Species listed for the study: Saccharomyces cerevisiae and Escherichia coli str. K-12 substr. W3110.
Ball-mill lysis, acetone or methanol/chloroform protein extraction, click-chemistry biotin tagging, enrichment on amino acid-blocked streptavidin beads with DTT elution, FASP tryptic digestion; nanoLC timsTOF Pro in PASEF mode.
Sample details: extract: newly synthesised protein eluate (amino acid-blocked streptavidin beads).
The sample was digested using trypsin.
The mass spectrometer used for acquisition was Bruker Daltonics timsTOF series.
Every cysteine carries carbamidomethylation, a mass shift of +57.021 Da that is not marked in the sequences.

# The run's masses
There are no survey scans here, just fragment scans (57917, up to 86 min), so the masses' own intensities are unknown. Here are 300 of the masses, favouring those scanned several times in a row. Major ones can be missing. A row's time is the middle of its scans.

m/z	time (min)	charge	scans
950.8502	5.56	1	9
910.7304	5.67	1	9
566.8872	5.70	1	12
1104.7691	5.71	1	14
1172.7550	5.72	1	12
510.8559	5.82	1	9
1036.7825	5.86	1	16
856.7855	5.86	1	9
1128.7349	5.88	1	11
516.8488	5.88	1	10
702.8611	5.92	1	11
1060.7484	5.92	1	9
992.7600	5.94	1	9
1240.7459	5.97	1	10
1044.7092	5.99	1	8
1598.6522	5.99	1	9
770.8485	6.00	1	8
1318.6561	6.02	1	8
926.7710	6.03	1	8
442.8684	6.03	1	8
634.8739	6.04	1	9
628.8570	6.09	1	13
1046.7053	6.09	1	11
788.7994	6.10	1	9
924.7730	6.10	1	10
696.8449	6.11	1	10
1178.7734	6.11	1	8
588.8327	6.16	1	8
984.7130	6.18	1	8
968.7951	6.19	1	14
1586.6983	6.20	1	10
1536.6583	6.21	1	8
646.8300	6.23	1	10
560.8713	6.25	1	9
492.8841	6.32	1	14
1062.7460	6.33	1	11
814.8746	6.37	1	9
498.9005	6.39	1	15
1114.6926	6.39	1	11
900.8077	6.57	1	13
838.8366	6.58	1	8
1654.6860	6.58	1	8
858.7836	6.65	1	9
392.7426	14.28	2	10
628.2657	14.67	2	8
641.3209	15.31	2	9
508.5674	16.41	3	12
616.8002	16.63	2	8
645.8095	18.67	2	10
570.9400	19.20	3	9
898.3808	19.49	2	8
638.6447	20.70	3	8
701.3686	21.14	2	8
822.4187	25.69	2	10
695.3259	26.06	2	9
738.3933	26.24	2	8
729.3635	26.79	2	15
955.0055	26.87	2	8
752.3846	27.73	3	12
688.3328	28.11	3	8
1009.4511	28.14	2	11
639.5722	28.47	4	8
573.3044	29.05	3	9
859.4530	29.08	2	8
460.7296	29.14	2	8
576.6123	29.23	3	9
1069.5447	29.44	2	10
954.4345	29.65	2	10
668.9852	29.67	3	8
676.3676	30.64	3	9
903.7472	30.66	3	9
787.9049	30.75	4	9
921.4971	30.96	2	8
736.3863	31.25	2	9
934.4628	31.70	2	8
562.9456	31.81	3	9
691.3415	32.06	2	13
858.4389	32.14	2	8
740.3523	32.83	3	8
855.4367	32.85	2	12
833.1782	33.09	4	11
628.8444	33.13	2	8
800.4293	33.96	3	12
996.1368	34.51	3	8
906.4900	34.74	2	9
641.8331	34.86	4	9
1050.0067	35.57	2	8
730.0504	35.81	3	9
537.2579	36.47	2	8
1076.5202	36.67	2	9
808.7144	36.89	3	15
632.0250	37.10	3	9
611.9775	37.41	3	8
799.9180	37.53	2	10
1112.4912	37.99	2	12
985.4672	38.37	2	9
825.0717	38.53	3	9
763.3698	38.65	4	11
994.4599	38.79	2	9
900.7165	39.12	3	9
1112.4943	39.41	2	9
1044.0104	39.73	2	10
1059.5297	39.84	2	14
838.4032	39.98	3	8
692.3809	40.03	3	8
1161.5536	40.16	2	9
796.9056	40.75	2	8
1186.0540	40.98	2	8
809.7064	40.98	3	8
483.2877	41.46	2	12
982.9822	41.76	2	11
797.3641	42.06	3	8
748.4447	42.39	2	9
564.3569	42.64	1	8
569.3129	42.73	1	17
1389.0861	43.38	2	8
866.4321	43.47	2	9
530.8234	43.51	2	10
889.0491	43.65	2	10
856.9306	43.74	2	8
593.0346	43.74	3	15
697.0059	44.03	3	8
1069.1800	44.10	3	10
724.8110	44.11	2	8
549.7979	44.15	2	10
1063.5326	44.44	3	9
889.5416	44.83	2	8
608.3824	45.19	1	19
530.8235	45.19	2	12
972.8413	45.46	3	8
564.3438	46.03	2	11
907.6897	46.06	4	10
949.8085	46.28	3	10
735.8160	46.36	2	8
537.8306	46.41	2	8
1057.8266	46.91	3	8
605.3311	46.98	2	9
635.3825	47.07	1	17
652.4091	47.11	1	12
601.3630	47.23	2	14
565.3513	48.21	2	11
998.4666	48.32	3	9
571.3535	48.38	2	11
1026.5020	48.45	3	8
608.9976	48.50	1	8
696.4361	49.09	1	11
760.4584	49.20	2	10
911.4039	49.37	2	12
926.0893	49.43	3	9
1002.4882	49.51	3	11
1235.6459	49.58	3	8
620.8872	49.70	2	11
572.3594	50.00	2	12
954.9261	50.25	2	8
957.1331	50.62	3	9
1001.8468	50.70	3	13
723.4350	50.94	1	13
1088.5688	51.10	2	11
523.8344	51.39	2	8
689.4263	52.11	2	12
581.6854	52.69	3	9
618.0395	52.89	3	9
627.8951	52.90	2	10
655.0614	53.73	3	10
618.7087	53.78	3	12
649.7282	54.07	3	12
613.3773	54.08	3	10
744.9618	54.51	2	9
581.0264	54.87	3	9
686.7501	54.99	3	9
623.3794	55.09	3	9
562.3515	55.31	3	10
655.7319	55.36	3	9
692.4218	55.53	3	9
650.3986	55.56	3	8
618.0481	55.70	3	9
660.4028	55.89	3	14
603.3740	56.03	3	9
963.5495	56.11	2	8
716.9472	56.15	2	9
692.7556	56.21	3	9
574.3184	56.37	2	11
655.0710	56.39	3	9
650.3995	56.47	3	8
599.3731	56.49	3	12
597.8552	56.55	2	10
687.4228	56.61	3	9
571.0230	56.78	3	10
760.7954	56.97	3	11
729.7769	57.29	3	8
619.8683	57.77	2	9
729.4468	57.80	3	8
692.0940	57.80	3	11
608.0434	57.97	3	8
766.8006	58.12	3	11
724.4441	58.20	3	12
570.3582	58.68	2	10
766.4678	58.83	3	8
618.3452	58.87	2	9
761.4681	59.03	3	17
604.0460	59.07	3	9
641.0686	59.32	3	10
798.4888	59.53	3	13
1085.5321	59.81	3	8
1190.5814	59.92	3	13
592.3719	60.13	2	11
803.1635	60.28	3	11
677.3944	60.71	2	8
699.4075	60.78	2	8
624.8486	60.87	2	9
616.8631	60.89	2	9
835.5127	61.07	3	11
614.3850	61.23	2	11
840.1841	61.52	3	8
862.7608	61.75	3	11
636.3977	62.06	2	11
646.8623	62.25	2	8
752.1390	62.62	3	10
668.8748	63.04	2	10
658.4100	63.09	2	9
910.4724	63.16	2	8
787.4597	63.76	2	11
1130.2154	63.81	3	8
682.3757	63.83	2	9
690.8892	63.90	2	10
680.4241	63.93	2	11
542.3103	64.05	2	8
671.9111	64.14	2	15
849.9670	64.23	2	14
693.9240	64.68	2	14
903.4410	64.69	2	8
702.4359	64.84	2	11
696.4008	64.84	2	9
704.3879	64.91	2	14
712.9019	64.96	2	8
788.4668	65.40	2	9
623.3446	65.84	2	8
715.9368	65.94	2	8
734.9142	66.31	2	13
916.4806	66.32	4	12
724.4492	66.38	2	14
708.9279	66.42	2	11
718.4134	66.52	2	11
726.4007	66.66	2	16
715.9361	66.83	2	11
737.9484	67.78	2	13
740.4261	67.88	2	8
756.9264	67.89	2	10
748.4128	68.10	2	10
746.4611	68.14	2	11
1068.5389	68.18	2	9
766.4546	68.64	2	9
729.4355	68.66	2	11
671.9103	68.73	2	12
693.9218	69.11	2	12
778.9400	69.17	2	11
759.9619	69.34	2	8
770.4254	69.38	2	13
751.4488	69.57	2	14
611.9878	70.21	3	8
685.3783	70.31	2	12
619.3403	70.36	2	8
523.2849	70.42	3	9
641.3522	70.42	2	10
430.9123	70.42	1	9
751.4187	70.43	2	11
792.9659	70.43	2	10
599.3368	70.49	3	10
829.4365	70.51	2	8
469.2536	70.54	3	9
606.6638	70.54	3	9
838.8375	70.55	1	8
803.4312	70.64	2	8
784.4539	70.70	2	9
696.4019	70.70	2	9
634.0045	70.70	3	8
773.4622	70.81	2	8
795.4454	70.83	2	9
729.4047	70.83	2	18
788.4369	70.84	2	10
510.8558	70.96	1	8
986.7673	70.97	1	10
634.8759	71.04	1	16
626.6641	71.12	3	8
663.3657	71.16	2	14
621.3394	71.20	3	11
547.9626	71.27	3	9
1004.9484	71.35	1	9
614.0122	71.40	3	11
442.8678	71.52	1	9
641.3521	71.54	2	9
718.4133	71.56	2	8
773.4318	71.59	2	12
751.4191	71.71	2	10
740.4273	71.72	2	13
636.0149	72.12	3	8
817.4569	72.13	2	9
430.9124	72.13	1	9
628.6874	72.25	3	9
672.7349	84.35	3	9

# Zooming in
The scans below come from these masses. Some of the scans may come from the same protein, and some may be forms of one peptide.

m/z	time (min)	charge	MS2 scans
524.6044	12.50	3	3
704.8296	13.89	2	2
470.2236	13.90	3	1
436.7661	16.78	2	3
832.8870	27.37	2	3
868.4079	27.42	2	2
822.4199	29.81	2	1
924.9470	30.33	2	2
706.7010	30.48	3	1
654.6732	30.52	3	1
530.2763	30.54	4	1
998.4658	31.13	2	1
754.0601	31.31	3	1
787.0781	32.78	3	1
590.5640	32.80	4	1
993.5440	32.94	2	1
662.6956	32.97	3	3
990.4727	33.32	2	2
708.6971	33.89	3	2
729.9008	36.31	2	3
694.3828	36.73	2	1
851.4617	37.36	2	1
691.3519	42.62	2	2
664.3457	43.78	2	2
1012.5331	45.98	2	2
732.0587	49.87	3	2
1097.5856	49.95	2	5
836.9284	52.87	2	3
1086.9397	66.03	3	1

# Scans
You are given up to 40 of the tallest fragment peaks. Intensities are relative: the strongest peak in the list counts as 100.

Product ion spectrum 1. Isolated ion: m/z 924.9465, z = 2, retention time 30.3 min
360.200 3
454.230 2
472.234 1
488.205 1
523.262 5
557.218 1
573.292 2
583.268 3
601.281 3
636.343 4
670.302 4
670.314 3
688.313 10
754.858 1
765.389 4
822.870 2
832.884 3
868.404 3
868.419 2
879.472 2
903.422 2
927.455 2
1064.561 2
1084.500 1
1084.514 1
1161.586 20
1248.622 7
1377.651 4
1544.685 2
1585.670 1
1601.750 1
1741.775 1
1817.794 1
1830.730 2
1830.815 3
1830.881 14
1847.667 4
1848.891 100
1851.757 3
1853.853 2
Likeliest peptide: LAGTEESPGEIELYQGR
How sure: 0.99
Ion assignments:
y3+	360.200
y4+	523.262
y5+	636.343
y6+	765.389
y10+	1161.586
y11+	1248.622
y12+	1377.651
y15++	832.884
y16++	868.404
b5+	472.234
b6+	601.281
b7+	688.313
b11+	1084.514
b5-H2O+	454.230
b6-H2O+	583.268
b7-H2O+	670.302
parent+	1848.891

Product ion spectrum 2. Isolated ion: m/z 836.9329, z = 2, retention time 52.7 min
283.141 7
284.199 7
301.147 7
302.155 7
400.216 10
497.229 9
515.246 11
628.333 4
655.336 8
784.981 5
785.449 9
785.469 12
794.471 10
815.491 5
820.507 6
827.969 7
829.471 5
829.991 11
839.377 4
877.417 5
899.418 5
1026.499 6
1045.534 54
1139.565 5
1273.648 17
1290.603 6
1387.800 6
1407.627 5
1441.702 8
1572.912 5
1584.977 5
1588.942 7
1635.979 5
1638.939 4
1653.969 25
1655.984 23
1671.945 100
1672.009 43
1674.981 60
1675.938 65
Likeliest peptide: ALVVDDEFHLIGMIT
How sure: 0.75
Ion assignments:
y11+	1290.603
b3+	284.199
b9+	1026.499
b10+	1139.565
b12++	655.336

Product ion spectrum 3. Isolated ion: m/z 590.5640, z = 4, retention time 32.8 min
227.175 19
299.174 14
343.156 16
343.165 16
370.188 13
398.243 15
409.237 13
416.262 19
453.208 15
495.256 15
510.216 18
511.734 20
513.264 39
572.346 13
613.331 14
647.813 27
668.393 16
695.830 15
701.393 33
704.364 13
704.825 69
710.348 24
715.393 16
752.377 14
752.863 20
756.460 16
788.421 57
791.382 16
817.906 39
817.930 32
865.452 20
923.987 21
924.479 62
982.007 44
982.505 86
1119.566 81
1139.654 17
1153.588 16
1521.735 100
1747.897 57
Likeliest peptide: VAAGVDVLLIDSSHGHSEGVLQR
How sure: 0.99
Ion assignments:
y3+	416.262
y5+	572.346
y6+	701.393
y7+	788.421
y9+	982.505
y10+	1119.566
y13++	704.825
y14+	1521.735
y15++	817.906
y16+	1747.897
y17++	923.987
b4+	299.174
b5+	398.243
b6+	513.264
y13-H2O++	695.830
y14-H2O++	752.377
y14-NH3++	752.863
y16-H2O++	865.452
b6-H2O+	495.256
int. LL	227.175

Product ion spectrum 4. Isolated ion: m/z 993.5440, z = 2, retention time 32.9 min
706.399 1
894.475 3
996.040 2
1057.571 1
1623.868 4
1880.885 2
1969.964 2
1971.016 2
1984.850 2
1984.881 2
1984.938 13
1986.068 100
Likeliest peptide: AKYPDLQIIGGNVATAAGAR
How sure: 0.60
Ion assignments:
y12+	1057.571
y15++	706.399
y17+	1623.868
parent+	1986.068

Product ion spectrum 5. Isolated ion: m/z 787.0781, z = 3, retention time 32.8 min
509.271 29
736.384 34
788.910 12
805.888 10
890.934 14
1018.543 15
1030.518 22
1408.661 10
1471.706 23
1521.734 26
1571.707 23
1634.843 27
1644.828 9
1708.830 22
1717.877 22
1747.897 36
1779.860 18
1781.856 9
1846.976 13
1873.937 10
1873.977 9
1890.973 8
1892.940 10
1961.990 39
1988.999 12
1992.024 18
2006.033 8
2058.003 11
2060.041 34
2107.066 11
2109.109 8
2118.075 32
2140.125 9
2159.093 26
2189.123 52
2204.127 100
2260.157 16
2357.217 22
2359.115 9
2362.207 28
Likeliest peptide: VAAGVDVLLIDSSHGHSEGVLQR
How sure: 0.55
Ion assignments:
y13+	1408.661
y14+	1521.734
y15+	1634.843
y16+	1747.897
y17+	1846.976
y18+	1961.990
y20+	2118.075
y21+	2189.123
y22+	2260.157

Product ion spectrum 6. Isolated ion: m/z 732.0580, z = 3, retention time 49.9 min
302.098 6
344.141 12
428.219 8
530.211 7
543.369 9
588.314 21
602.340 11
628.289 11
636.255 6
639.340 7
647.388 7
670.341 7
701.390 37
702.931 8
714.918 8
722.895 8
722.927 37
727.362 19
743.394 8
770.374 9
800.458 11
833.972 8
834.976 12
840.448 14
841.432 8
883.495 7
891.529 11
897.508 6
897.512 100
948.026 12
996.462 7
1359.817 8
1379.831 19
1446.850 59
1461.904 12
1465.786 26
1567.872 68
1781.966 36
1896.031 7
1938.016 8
Likeliest peptide: AVADAVEALEGTGIPVIADGGIR
How sure: 0.90
Ion assignments:
y6+	588.314
y7+	701.390
y8+	800.458
y9+	897.512
b5+	428.219
b8+	727.362
b9+	840.448

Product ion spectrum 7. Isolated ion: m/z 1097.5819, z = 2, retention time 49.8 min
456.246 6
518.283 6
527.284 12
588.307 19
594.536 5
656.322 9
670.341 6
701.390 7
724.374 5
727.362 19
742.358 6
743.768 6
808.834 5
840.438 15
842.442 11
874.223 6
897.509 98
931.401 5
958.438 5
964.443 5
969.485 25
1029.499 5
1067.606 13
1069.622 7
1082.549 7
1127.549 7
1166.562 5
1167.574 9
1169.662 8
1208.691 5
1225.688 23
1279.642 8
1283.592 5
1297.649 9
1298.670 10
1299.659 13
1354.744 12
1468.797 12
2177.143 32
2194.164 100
The same neutral mass as scan 6, at another charge and at about the same time. Recurring here: that scan's b8+, b9+, y6+, y7+ and y9+.
Likeliest peptide: AVADAVEALEGTGIPVIADGGIR
How sure: 0.90
Ion assignments:
y6+	588.307
y7+	701.390
y9+	897.509
y11+	1067.606
y13+	1225.688
y14+	1354.744
b6+	527.284
b7+	656.322
b8+	727.362
b9+	840.438
b10+	969.485
b12+	1127.549
b14+	1297.649
b13-H2O+	1166.562
b14-H2O+	1279.642
parent+	2194.164

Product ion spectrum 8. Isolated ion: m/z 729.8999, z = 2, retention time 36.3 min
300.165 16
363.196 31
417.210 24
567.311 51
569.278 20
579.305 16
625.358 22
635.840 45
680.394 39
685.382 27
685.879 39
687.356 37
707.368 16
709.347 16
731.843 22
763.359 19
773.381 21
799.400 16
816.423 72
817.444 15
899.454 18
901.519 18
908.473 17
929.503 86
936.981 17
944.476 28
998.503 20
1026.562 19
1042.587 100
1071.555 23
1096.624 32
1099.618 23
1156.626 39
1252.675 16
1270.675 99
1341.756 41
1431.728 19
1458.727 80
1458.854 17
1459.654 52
Likeliest peptide: AKYPDLQIIGGNVA
How sure: 0.99
Ion assignments:
y5+	417.210
b3+	363.196
b7+	816.423
b8+	929.503
b9+	1042.587
b10+	1099.618
b11+	1156.626
b12+	1270.675
b12++	635.840
b13++	685.382
y13-NH3++	685.879
b7-NH3+	799.400
b12-H2O+	1252.675
int. PDLQI	567.311
int. PDLQII	680.394

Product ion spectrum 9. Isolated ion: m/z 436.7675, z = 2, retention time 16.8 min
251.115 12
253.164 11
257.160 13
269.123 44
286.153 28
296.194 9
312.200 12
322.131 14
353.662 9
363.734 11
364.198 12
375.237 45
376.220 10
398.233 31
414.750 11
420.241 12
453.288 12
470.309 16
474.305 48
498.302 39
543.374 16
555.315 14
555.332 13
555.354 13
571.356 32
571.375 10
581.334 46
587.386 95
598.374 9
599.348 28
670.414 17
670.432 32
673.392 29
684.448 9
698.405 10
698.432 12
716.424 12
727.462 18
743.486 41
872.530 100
Likeliest peptide: ERLVTVR
How sure: 0.99
Ion assignments:
y3+	375.237
y4+	474.305
y5+	587.386
y6+	743.486
b2+	286.153
b4+	498.302
b5+	599.348
b6+	698.432
y2-NH3+	257.160
y6-NH3++	363.734
b2-NH3+	269.123
b5-H2O+	581.334
a4+	470.309
a5+	571.356
parent+	872.530

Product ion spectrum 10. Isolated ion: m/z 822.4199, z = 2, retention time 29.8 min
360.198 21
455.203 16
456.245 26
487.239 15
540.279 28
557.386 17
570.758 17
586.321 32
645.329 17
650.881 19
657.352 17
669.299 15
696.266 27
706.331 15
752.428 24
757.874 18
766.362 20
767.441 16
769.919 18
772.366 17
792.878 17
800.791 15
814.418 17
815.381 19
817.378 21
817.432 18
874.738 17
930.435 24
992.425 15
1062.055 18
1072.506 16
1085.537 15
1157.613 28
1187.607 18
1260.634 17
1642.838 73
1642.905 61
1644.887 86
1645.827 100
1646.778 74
Likeliest peptide: ALAEAGCSAVKVGIGPGS
How sure: 0.50
Ion assignments:
y7+	586.321
b5+	456.245
b10+	930.435
b12+	1157.613

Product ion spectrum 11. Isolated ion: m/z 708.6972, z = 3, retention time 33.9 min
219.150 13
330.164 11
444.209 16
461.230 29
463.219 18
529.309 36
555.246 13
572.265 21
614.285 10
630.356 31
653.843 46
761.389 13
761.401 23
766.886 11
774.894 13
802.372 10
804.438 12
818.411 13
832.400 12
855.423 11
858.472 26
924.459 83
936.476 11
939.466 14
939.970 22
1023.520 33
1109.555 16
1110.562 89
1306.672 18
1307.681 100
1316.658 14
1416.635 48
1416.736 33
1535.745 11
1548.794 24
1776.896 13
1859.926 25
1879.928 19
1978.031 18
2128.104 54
Likeliest peptide: FVTDLNQPVSVYMTPKER
How sure: 0.99
Ion assignments:
y4+	529.309
y5+	630.356
y6+	761.401
y7+	924.459
y8+	1023.520
y9+	1110.562
y11+	1306.672
y11++	653.843
y13+	1548.794
y13++	774.894
y15+	1776.896
y16++	939.466
b4+	463.219
b7+	818.411
y12-H2O+	1416.736
y16-H2O+	1859.926
a2+	219.150
int. TDL	330.164
int. TDLN	444.209
y16++ isotope	939.970

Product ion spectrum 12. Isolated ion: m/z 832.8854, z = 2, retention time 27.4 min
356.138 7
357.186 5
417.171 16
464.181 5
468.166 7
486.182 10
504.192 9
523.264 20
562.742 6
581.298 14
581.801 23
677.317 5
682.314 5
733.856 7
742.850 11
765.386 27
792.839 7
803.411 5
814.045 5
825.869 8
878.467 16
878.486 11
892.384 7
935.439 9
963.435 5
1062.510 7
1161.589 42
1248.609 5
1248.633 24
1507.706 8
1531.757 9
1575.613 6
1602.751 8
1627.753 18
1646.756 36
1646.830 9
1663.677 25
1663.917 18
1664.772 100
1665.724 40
Relative to scan 1, the neutral mass is about 184.12 Da lighter. Shared peaks include scan 1's y4+, y6+, y10+ and y11+. Shifted by that mass: scan 1's b7+ to 504.192 (b5+ here).
Likeliest peptide: GTEESPGEIELYQGR
How sure: 0.90
Ion assignments:
y4+	523.264
y6+	765.386
y7+	878.467
y10+	1161.589
y10++	581.298
y11+	1248.633
b5+	504.192
b5-H2O+	486.182
parent+	1664.772

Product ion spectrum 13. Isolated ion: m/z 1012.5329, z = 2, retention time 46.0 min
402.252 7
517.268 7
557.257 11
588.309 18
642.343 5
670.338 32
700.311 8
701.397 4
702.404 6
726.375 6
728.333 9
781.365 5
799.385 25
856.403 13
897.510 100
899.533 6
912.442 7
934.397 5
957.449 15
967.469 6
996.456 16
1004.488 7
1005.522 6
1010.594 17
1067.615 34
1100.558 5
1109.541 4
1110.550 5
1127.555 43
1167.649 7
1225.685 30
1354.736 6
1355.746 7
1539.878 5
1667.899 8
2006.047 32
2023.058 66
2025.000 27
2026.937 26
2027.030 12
Compared with scan 7, the neutral mass is about 170.10 Da lighter. Shared peaks include scan 7's y6+, y7+, y9+, y11+, y13+ and y14+. Shifted by that mass: that scan's b8+ to 557.257 (b6+ here), b9+ to 670.338 (b7+ here), b10+ to 799.385 (b8+ here), b12+ to 957.449 (b10+ here), b14+ to 1127.555 (b12+ here).
Likeliest peptide: ADAVEALEGTGIPVIADGGIR
How sure: 0.99
Ion assignments:
y4+	402.252
y5+	517.268
y6+	588.309
y7+	701.397
y9+	897.510
y10+	1010.594
y11+	1067.615
y13+	1225.685
y14+	1354.736
y17+	1667.899
b6+	557.257
b7+	670.338
b8+	799.385
b9+	856.403
b10+	957.449
b12+	1127.555
b8-H2O+	781.365
b11-H2O+	996.456
b12-H2O+	1109.541
a7+	642.343
b12-H2O+ isotope	1110.550
y14+ isotope	1355.746

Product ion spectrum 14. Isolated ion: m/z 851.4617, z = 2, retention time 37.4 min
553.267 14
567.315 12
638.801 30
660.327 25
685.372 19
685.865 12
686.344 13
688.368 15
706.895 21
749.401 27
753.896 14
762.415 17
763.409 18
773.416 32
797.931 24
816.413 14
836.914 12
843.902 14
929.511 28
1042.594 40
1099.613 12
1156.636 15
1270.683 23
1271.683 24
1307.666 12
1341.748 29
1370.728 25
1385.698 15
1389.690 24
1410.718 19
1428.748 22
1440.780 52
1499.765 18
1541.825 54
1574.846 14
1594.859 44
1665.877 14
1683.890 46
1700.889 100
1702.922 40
Relative to scan 8, the neutral mass is about 243.12 Da heavier. The peaks in common include that scan's b7+, b8+, b9+, b10+, b11+, b12+ and b13++. Shifted by that mass: that scan's y5+ to 660.327 (y8+ here).
Likeliest peptide: AKYPDLQIIGGNVATAA
How sure: 0.99
Ion assignments:
y8+	660.327
y9+	773.416
b6+	688.368
b7+	816.413
b8+	929.511
b9+	1042.594
b10+	1099.613
b11+	1156.636
b12+	1270.683
b13++	685.372
b14+	1440.780
b15+	1541.825
b15-H2O++	762.415
b16-H2O+	1594.859
b16-H2O++	797.931
int. PDLQI	567.315
b12+ isotope	1271.683

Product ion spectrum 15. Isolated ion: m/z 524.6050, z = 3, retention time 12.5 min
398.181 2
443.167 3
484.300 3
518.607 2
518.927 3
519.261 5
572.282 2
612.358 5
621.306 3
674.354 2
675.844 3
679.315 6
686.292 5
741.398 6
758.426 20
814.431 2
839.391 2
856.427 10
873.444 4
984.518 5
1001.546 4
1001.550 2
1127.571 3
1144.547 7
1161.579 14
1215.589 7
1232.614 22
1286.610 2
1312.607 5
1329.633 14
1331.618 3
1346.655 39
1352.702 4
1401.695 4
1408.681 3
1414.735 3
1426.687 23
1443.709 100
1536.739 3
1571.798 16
Likeliest peptide: KPNACKDEQGRLR
How sure: 0.99
Ion assignments:
y6+	758.426
y7+	873.444
y8+	1001.550
y9+	1161.579
y10+	1232.614
y11+	1346.655
y12+	1443.709
y4-NH3+	484.300
y5-NH3+	612.358
y6-NH3+	741.398
y7-NH3+	856.427
y8-NH3+	984.518
y9-NH3+	1144.547
y9-H2O++	572.282
y10-NH3+	1215.589
y11-NH3+	1329.633
y12-NH3+	1426.687
parent-H2O+++	518.607
parent-NH3+++	518.927
parent+	1571.798
int. PNAC	443.167
int. PNACKD	686.292
parent-NH3+++ isotope	519.261

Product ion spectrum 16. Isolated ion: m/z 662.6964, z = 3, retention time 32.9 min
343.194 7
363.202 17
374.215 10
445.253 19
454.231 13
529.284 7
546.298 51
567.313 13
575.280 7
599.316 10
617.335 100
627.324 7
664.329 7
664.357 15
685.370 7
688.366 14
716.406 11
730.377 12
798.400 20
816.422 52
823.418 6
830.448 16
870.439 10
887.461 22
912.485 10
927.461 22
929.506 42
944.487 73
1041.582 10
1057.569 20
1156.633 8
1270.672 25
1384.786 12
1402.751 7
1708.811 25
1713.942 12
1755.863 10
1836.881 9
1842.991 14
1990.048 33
Against scan 14, this peptide measures about 284.16 Da heavier. The peaks in common include that scan's b6+, b7+, b8+, b11+, b12+ and b13++. Moved by the same mass: that scan's y8+ to 944.487 (y11+ here), y9+ to 1057.569 (y12+ here).
Likeliest peptide: AKYPDLQIIGGNVATAAGAR
How sure: 0.99
Ion assignments:
y4+	374.215
y5+	445.253
y6+	546.298
y7+	617.335
y8+	716.406
y9+	830.448
y10+	887.461
y11+	944.487
y12+	1057.569
y12++	529.284
b3+	363.202
b5+	575.280
b6+	688.366
b7+	816.422
b8+	929.506
b11+	1156.633
b12+	1270.672
b13++	685.370
y7-H2O+	599.316
y10-NH3+	870.439
y11-NH3+	927.461
b7-H2O+	798.400
b8-NH3+	912.485
b12-NH3++	627.324
int. VATA	343.194
int. PDLQ	454.231
int. PDLQI	567.313

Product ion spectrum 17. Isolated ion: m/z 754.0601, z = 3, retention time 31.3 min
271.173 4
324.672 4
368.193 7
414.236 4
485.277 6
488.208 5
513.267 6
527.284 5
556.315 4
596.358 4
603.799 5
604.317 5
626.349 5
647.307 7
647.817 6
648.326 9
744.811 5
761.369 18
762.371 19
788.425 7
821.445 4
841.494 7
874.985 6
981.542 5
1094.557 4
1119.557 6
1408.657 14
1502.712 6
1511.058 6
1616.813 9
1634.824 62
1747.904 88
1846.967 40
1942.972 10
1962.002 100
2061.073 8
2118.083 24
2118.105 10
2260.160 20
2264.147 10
Relative to scan 3, this peptide measures about 99.07 Da lighter. The peaks in common include that scan's y7+, y10+ and y16+.
Likeliest peptide: AAGVDVLLIDSSHGHSEGVLQR
How sure: 0.99
Ion assignments:
y7+	788.425
y10+	1119.557
y11++	603.799
y12++	647.307
y13+	1408.657
y14++	761.369
y15+	1634.824
y16+	1747.904
y17+	1846.967
y18+	1962.002
y19+	2061.073
y20+	2118.083
b6+	513.267
b7+	626.349
y15-H2O+	1616.813
parent+	2260.160

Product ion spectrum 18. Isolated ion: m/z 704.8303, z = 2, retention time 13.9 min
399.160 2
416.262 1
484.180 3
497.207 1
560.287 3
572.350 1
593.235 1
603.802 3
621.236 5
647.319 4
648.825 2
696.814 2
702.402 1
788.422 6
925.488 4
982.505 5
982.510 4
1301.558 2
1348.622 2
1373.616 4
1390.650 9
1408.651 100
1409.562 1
Relative to scan 17, this peptide measures about 851.51 Da lighter. Recurring here: that scan's y7+, y11++ and y12++.
Likeliest peptide: DSSHGHSEGVLQR
How sure: 0.99
Ion assignments:
y3+	416.262
y5+	572.350
y7+	788.422
y8+	925.488
y9+	982.505
y10++	560.287
y11++	603.802
y12++	647.319
b5+	484.180
b6+	621.236
b10++	497.207
parent+	1408.651

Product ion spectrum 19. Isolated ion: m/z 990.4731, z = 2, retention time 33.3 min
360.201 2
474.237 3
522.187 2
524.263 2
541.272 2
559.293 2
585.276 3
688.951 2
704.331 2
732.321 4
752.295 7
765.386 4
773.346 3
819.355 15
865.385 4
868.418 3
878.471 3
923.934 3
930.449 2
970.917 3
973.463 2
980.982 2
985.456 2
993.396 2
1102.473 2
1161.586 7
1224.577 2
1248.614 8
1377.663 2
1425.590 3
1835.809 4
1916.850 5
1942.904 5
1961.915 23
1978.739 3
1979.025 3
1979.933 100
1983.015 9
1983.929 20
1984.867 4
Relative to scan 1, the neutral mass is about 131.05 Da heavier. Shared peaks include scan 1's y3+, y6+, y10+, y11+ and y12+. Shifted by that mass: that scan's b6+ to 732.321 (b7+ here), b7+ to 819.355 (b8+ here).
Likeliest peptide: MLAGTEESPGEIELYQGR
How sure: 0.90
Ion assignments:
y3+	360.201
y6+	765.386
y7+	878.471
y10+	1161.586
y11+	1248.614
y12+	1377.663
b5+	474.237
b7+	732.321
b8+	819.355
b11+	1102.473
y9-NH3++	524.263
a7+	704.331
parent+	1979.933

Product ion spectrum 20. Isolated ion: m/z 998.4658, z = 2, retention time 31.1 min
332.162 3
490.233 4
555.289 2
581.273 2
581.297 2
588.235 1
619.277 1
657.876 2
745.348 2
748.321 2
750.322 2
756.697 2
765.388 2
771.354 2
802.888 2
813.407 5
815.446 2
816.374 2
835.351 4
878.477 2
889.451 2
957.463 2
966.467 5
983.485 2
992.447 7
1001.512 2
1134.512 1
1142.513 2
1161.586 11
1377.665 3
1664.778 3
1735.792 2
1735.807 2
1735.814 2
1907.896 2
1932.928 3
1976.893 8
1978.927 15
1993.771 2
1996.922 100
Against scan 19, this peptide measures about 15.99 Da heavier. Shared peaks include that scan's y6+, y7+, y10+ and y12+. Shifted by that mass: that scan's b5+ to 490.233, b7+ to 748.321, b8+ to 835.351.
Likeliest peptide: M(ox)LAGTEESPGEIELYQGR
How sure: 0.90
Ion assignments:
y6+	765.388
y7+	878.477
y10+	1161.586
y10++	581.297
y12+	1377.665
y15+	1664.778
y16+	1735.814
b3+	332.162
b5+	490.233
b6+	619.277
b7+	748.321
b8+	835.351
y13-NH3++	745.348
b8-CH4SO+	771.354
parent-CH4SO++	966.467

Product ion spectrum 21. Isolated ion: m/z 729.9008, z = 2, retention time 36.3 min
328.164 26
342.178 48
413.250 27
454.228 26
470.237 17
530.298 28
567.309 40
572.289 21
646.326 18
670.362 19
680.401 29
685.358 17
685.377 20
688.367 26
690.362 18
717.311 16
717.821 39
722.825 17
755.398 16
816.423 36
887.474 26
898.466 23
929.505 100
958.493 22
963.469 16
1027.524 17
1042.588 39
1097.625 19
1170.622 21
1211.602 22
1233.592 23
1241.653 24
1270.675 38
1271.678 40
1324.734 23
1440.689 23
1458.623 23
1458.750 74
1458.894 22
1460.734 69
The same precursor as scan 8 and at about the same time. The peaks in common include scan 8's b7+, b8+, b9+, b12+ and b13++.
Likeliest peptide: AKYPDLQIIGGNVA
How sure: 0.90
Ion assignments:
y6+	530.298
b6+	688.367
b7+	816.423
b8+	929.505
b9+	1042.588
b12+	1270.675
b13++	685.377
y4-H2O+	342.178
y12-H2O+	1241.653
b6-H2O+	670.362
int. GGNV	328.164
int. PDLQ	454.228
int. PDLQI	567.309
int. PDLQII	680.401
b12+ isotope	1271.678

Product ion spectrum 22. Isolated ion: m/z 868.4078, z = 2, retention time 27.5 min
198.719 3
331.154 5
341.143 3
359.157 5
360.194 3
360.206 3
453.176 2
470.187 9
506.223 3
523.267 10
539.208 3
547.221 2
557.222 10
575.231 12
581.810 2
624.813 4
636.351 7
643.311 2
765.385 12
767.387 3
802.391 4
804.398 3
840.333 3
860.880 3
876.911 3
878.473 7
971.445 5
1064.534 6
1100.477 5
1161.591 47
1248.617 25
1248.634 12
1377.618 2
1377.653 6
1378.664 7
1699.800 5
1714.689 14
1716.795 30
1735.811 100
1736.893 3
Relative to scan 12, the neutral mass is about 71.04 Da heavier. Recurring here: scan 12's y4+, y6+, y7+, y10+ and y11+. Shifted by that mass: scan 12's b5+ to 575.231 (b6+ here).
Likeliest peptide: AGTEESPGEIELYQGR
How sure: 0.99
Ion assignments:
y3+	360.194
y4+	523.267
y5+	636.351
y6+	765.385
y7+	878.473
y9+	1064.534
y10+	1161.591
y11+	1248.617
y11++	624.813
y12+	1377.653
b4+	359.157
b6+	575.231
b10+	971.445
b11+	1100.477
b4-H2O+	341.143
b5-H2O+	470.187
b6-H2O+	557.222
b9-H2O+	840.333
parent+	1735.811
y12+ isotope	1378.664

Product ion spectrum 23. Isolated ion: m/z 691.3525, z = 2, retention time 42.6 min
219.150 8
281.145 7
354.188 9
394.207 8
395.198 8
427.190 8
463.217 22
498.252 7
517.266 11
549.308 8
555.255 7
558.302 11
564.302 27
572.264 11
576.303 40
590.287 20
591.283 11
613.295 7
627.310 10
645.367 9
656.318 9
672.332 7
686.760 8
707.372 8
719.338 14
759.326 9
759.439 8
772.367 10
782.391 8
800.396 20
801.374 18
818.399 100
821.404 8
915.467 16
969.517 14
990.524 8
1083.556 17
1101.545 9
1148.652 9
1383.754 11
Relative to scan 11, this peptide measures about 742.38 Da lighter. Shared peaks include that scan's b4+ and b7+. Moved by the same mass: that scan's y8+ to 281.145 (y2+ here), y11+ to 564.302 (y5+ here).
Likeliest peptide: FVTDLNQPVSVY
How sure: 0.80
Ion assignments:
y2+	281.145
y5+	564.302
b4+	463.217
b5+	576.303
b7+	818.399
b8+	915.467
b10+	1101.545
b5-H2O+	558.302
b6-H2O+	672.332
b7-H2O+	800.396
b7-NH3+	801.374
b10-H2O+	1083.556
a2+	219.150

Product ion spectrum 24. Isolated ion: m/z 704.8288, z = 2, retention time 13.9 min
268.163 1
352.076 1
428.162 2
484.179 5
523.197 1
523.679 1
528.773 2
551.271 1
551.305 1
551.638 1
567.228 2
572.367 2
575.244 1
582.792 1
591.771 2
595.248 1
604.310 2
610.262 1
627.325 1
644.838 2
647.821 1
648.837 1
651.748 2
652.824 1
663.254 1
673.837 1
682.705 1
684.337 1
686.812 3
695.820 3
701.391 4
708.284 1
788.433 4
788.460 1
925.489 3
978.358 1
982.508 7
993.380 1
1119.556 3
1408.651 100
The same precursor as scan 18 and at about the same time. Recurring here: that scan's b5+, y7+, y8+ and y9+.
Likeliest peptide: DSSHGHSEGVLQR
How sure: 0.85
Ion assignments:
y6+	701.391
y7+	788.433
y8+	925.489
y9+	982.508
y10+	1119.556
b5+	484.179
y10-H2O++	551.271
parent-H2O++	695.820
parent+	1408.651

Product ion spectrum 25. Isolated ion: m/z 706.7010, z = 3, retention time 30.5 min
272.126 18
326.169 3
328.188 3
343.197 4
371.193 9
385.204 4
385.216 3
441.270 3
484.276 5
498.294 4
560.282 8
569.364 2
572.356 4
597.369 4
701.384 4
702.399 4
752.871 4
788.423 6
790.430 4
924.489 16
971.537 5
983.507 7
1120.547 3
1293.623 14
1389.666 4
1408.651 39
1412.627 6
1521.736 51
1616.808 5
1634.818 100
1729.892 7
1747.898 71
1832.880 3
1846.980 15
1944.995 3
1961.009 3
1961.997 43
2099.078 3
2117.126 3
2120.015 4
Relative to scan 17, the neutral mass is about 142.08 Da lighter. Shared peaks include scan 17's y7+, y13+, y15+, y16+, y17+ and y18+. Moved by the same mass: scan 17's b6+ to 371.193 (b4+ here), b7+ to 484.276 (b5+ here).
Likeliest peptide: GVDVLLIDSSHGHSEGVLQR
How sure: 0.99
Ion assignments:
y5+	572.356
y6+	701.384
y7+	788.423
y10++	560.282
y12+	1293.623
y13+	1408.651
y14+	1521.736
y15+	1634.818
y16+	1747.898
y17+	1846.980
y18+	1961.997
b3+	272.126
b4+	371.193
b5+	484.276
b6+	597.369
y4-NH3+	498.294
y14-NH3++	752.871
y15-H2O+	1616.808
y16-H2O+	1729.892
y18-NH3+	1944.995
a4+	343.197
a6+	569.364
int. DVL	328.188
int. DVLL	441.270

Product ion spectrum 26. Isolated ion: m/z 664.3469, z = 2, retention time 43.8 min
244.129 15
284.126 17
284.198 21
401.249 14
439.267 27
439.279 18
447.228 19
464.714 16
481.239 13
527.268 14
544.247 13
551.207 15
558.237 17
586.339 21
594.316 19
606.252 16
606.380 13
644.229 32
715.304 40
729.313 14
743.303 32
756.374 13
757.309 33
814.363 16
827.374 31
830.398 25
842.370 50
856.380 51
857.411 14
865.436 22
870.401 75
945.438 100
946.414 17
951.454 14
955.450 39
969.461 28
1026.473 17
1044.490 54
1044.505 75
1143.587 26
Likeliest peptide: ALVVDDEFHLIG
How sure: 0.99
Ion assignments:
y4+	439.267
y5+	586.339
y7+	830.398
y8+	945.438
y9+	1044.505
y10+	1143.587
b3+	284.198

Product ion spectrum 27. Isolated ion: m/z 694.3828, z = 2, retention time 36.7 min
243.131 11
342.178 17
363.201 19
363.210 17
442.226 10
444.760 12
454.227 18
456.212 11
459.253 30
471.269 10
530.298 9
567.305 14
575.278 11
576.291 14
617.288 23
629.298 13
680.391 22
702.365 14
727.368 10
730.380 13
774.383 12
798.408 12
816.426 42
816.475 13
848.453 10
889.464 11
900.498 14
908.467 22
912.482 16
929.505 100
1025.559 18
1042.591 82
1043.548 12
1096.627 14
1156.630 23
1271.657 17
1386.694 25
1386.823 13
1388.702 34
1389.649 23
Relative to scan 8, the neutral mass is about 71.03 Da lighter. The peaks in common include scan 8's b3+, b7+, b8+, b9+ and b11+.
Likeliest peptide: AKYPDLQIIGGNV
How sure: 0.99
Ion assignments:
y5+	459.253
y10+	1025.559
b3+	363.201
b5+	575.278
b7+	816.426
b8+	929.505
b9+	1042.591
b11+	1156.630
y5-NH3+	442.226
b7-H2O+	798.408
b8-NH3+	912.482
int. IGGN	342.178
int. PDLQ	454.227
int. PDLQII	680.391

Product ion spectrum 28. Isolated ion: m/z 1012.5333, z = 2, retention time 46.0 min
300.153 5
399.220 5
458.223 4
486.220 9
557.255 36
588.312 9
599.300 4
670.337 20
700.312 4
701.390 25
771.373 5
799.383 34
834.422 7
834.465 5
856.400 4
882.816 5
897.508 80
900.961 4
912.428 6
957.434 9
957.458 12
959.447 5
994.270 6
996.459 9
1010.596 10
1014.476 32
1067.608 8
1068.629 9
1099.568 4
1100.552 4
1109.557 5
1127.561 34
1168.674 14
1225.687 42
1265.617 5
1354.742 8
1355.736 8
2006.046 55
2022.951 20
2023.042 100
The same precursor as scan 13 and at about the same time. Recurring here: scan 13's b12+, y6+, y7+, y9+, y10+, y11+, y13+ and y14+.
Likeliest peptide: ADAVEALEGTGIPVIADGGIR
How sure: 0.99
Ion assignments:
y6+	588.312
y7+	701.390
y9+	897.508
y10+	1010.596
y11+	1067.608
y12+	1168.674
y13+	1225.687
y14+	1354.742
y17++	834.465
b5+	486.220
b6+	557.255
b7+	670.337
b8+	799.383
b9+	856.400
b10+	957.458
b11+	1014.476
b12+	1127.561
b11-H2O+	996.459
b12-H2O+	1109.557
a5+	458.223
a12+	1099.568
int. AVE	300.153
y14+ isotope	1355.736

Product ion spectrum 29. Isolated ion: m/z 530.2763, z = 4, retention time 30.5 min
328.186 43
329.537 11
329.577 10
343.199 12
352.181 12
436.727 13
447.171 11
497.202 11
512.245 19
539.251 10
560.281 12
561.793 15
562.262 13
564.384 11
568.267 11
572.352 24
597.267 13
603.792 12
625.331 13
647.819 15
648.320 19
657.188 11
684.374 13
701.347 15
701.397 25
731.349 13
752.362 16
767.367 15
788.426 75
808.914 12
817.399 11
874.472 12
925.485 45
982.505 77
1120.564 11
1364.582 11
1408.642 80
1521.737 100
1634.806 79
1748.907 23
The same neutral mass as scan 25, at another charge and at about the same time. Shared peaks include that scan's y5+, y6+, y7+, y10++, y13+, y14+ and y15+.
Likeliest peptide: GVDVLLIDSSHGHSEGVLQR
How sure: 0.99
Ion assignments:
y5+	572.352
y6+	701.397
y7+	788.426
y8+	925.485
y9+	982.505
y10++	560.281
y11++	603.792
y13+	1408.642
y14+	1521.737
y15+	1634.806
y16++	874.472
y6-NH3+	684.374
y14-H2O++	752.362
y15-H2O++	808.914
int. DVL	328.186

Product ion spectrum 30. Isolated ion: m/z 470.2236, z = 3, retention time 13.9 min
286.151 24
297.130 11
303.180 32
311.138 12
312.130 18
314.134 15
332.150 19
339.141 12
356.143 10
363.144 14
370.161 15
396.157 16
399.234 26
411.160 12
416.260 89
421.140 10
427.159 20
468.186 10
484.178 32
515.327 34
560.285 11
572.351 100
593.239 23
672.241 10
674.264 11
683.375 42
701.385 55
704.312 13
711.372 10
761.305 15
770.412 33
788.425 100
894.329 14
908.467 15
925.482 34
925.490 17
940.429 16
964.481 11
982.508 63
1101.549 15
The same neutral mass as scan 18, in a different charge state and at about the same time. Shared peaks include scan 18's b5+, y3+, y5+, y7+, y8+, y9+ and y10++.
Likeliest peptide: DSSHGHSEGVLQR
How sure: 0.99
Ion assignments:
y2+	303.180
y3+	416.260
y4+	515.327
y5+	572.351
y6+	701.385
y7+	788.425
y8+	925.482
y9+	982.508
y10++	560.285
b4+	427.159
b5+	484.178
b9+	894.329
y2-NH3+	286.151
y3-NH3+	399.234
y6-H2O+	683.375
y7-H2O+	770.412
y8-NH3+	908.467
y9-H2O+	964.481
y10-H2O+	1101.549
int. SSH	312.130
int. GHSE	411.160

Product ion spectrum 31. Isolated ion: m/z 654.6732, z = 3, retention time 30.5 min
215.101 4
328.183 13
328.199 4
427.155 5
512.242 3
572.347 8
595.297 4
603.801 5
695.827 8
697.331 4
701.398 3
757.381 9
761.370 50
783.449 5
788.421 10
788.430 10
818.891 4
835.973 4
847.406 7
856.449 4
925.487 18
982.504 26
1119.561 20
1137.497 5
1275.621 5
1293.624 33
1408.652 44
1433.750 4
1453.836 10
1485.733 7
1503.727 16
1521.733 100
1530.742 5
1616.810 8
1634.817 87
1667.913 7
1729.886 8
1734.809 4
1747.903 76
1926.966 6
Compared with scan 29, this peptide measures about 156.08 Da lighter. Recurring here: that scan's y6+, y7+, y8+, y9+, y11++, y13+, y14+ and y15+.
Likeliest peptide: DVLLIDSSHGHSEGVLQR
How sure: 0.99
Ion assignments:
y5+	572.347
y6+	701.398
y7+	788.430
y8+	925.487
y9+	982.504
y10+	1119.561
y11++	603.801
y12+	1293.624
y13+	1408.652
y14+	1521.733
y14++	761.370
y15+	1634.817
y16+	1747.903
b2+	215.101
b3+	328.183
b13++	695.827
y12-H2O+	1275.621
y14-H2O+	1503.727
y15-H2O+	1616.810
y16-H2O+	1729.886
int. DSSH	427.155

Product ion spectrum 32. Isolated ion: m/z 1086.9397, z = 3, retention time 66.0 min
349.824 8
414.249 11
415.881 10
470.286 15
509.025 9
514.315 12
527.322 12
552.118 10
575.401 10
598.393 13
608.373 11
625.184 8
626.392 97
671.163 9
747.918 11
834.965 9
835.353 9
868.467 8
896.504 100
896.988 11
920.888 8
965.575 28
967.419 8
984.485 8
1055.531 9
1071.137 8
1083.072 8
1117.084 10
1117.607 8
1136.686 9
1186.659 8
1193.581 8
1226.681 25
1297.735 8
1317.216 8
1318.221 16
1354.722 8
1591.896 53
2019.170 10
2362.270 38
Likeliest peptide: IVTGVGVPQITAVADAVEALEGTGIPVIADGGIR
How sure: 0.60
Ion assignments:
y14+	1354.722
y27++	1317.216
b6+	527.322
b7+	626.392
b12+	1136.686
b17+	1591.896
b25+	2362.270
b7-H2O+	608.373
a7+	598.393

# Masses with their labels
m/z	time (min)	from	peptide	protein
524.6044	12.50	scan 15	KPNACKDEQGRLR	guaB
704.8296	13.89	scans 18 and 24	DSSHGHSEGVLQR	guaB
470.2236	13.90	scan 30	DSSHGHSEGVLQR	guaB
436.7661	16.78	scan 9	ERLVTVR	guaB
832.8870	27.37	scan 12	GTEESPGEIELYQGR	guaB
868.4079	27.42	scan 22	AGTEESPGEIELYQGR	guaB
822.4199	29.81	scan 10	ALAEAGCSAVKVGIGPGS (uncertain)	guaB, if the peptide is right
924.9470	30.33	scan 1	LAGTEESPGEIELYQGR	guaB
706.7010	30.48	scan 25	GVDVLLIDSSHGHSEGVLQR	guaB
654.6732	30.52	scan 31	DVLLIDSSHGHSEGVLQR	guaB
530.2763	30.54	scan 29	GVDVLLIDSSHGHSEGVLQR	guaB
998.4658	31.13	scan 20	M(ox)LAGTEESPGEIELYQGR	guaB
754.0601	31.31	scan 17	AAGVDVLLIDSSHGHSEGVLQR	guaB
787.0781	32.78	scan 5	VAAGVDVLLIDSSHGHSEGVLQR (uncertain)	guaB, if the peptide is right
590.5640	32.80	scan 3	VAAGVDVLLIDSSHGHSEGVLQR	guaB
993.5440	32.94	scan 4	AKYPDLQIIGGNVATAAGAR (uncertain)	guaB, if the peptide is right
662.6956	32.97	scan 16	AKYPDLQIIGGNVATAAGAR	guaB
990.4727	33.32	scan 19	MLAGTEESPGEIELYQGR	guaB
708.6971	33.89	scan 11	FVTDLNQPVSVYMTPKER	guaB
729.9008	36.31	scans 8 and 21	AKYPDLQIIGGNVA	guaB
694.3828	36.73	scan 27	AKYPDLQIIGGNV	guaB
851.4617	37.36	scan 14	AKYPDLQIIGGNVATAA	guaB
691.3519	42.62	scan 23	FVTDLNQPVSVY (uncertain)	guaB, if the peptide is right
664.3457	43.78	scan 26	ALVVDDEFHLIG	guaB
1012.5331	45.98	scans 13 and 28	ADAVEALEGTGIPVIADGGIR	guaB
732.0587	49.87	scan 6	AVADAVEALEGTGIPVIADGGIR	guaB
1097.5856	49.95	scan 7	AVADAVEALEGTGIPVIADGGIR	guaB
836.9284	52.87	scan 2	ALVVDDEFHLIGMIT (uncertain)	guaB, if the peptide is right
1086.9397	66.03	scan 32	IVTGVGVPQITAVADAVEALEGTGIPVIADGGIR (uncertain)	guaB, if the peptide is right

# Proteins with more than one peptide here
- Scans 1, 3, 6, 7, 8, 9, 11, 12, 13, 14, 15, 16, 17, 18, 19, 20, 21, 22, 24, 25, 26, 27, 28, 29, 30 and 31: 19 peptides of Inosine-5'-monophosphate dehydrogenase (guaB, P0ADG8). These scans cover residues 141-163, 183-194, 207-219, 238-260, 266-285, 320-342 and 363-380 of its 488 residues. Scans 2, 4, 5, 10, 23 and 32 may belong here too.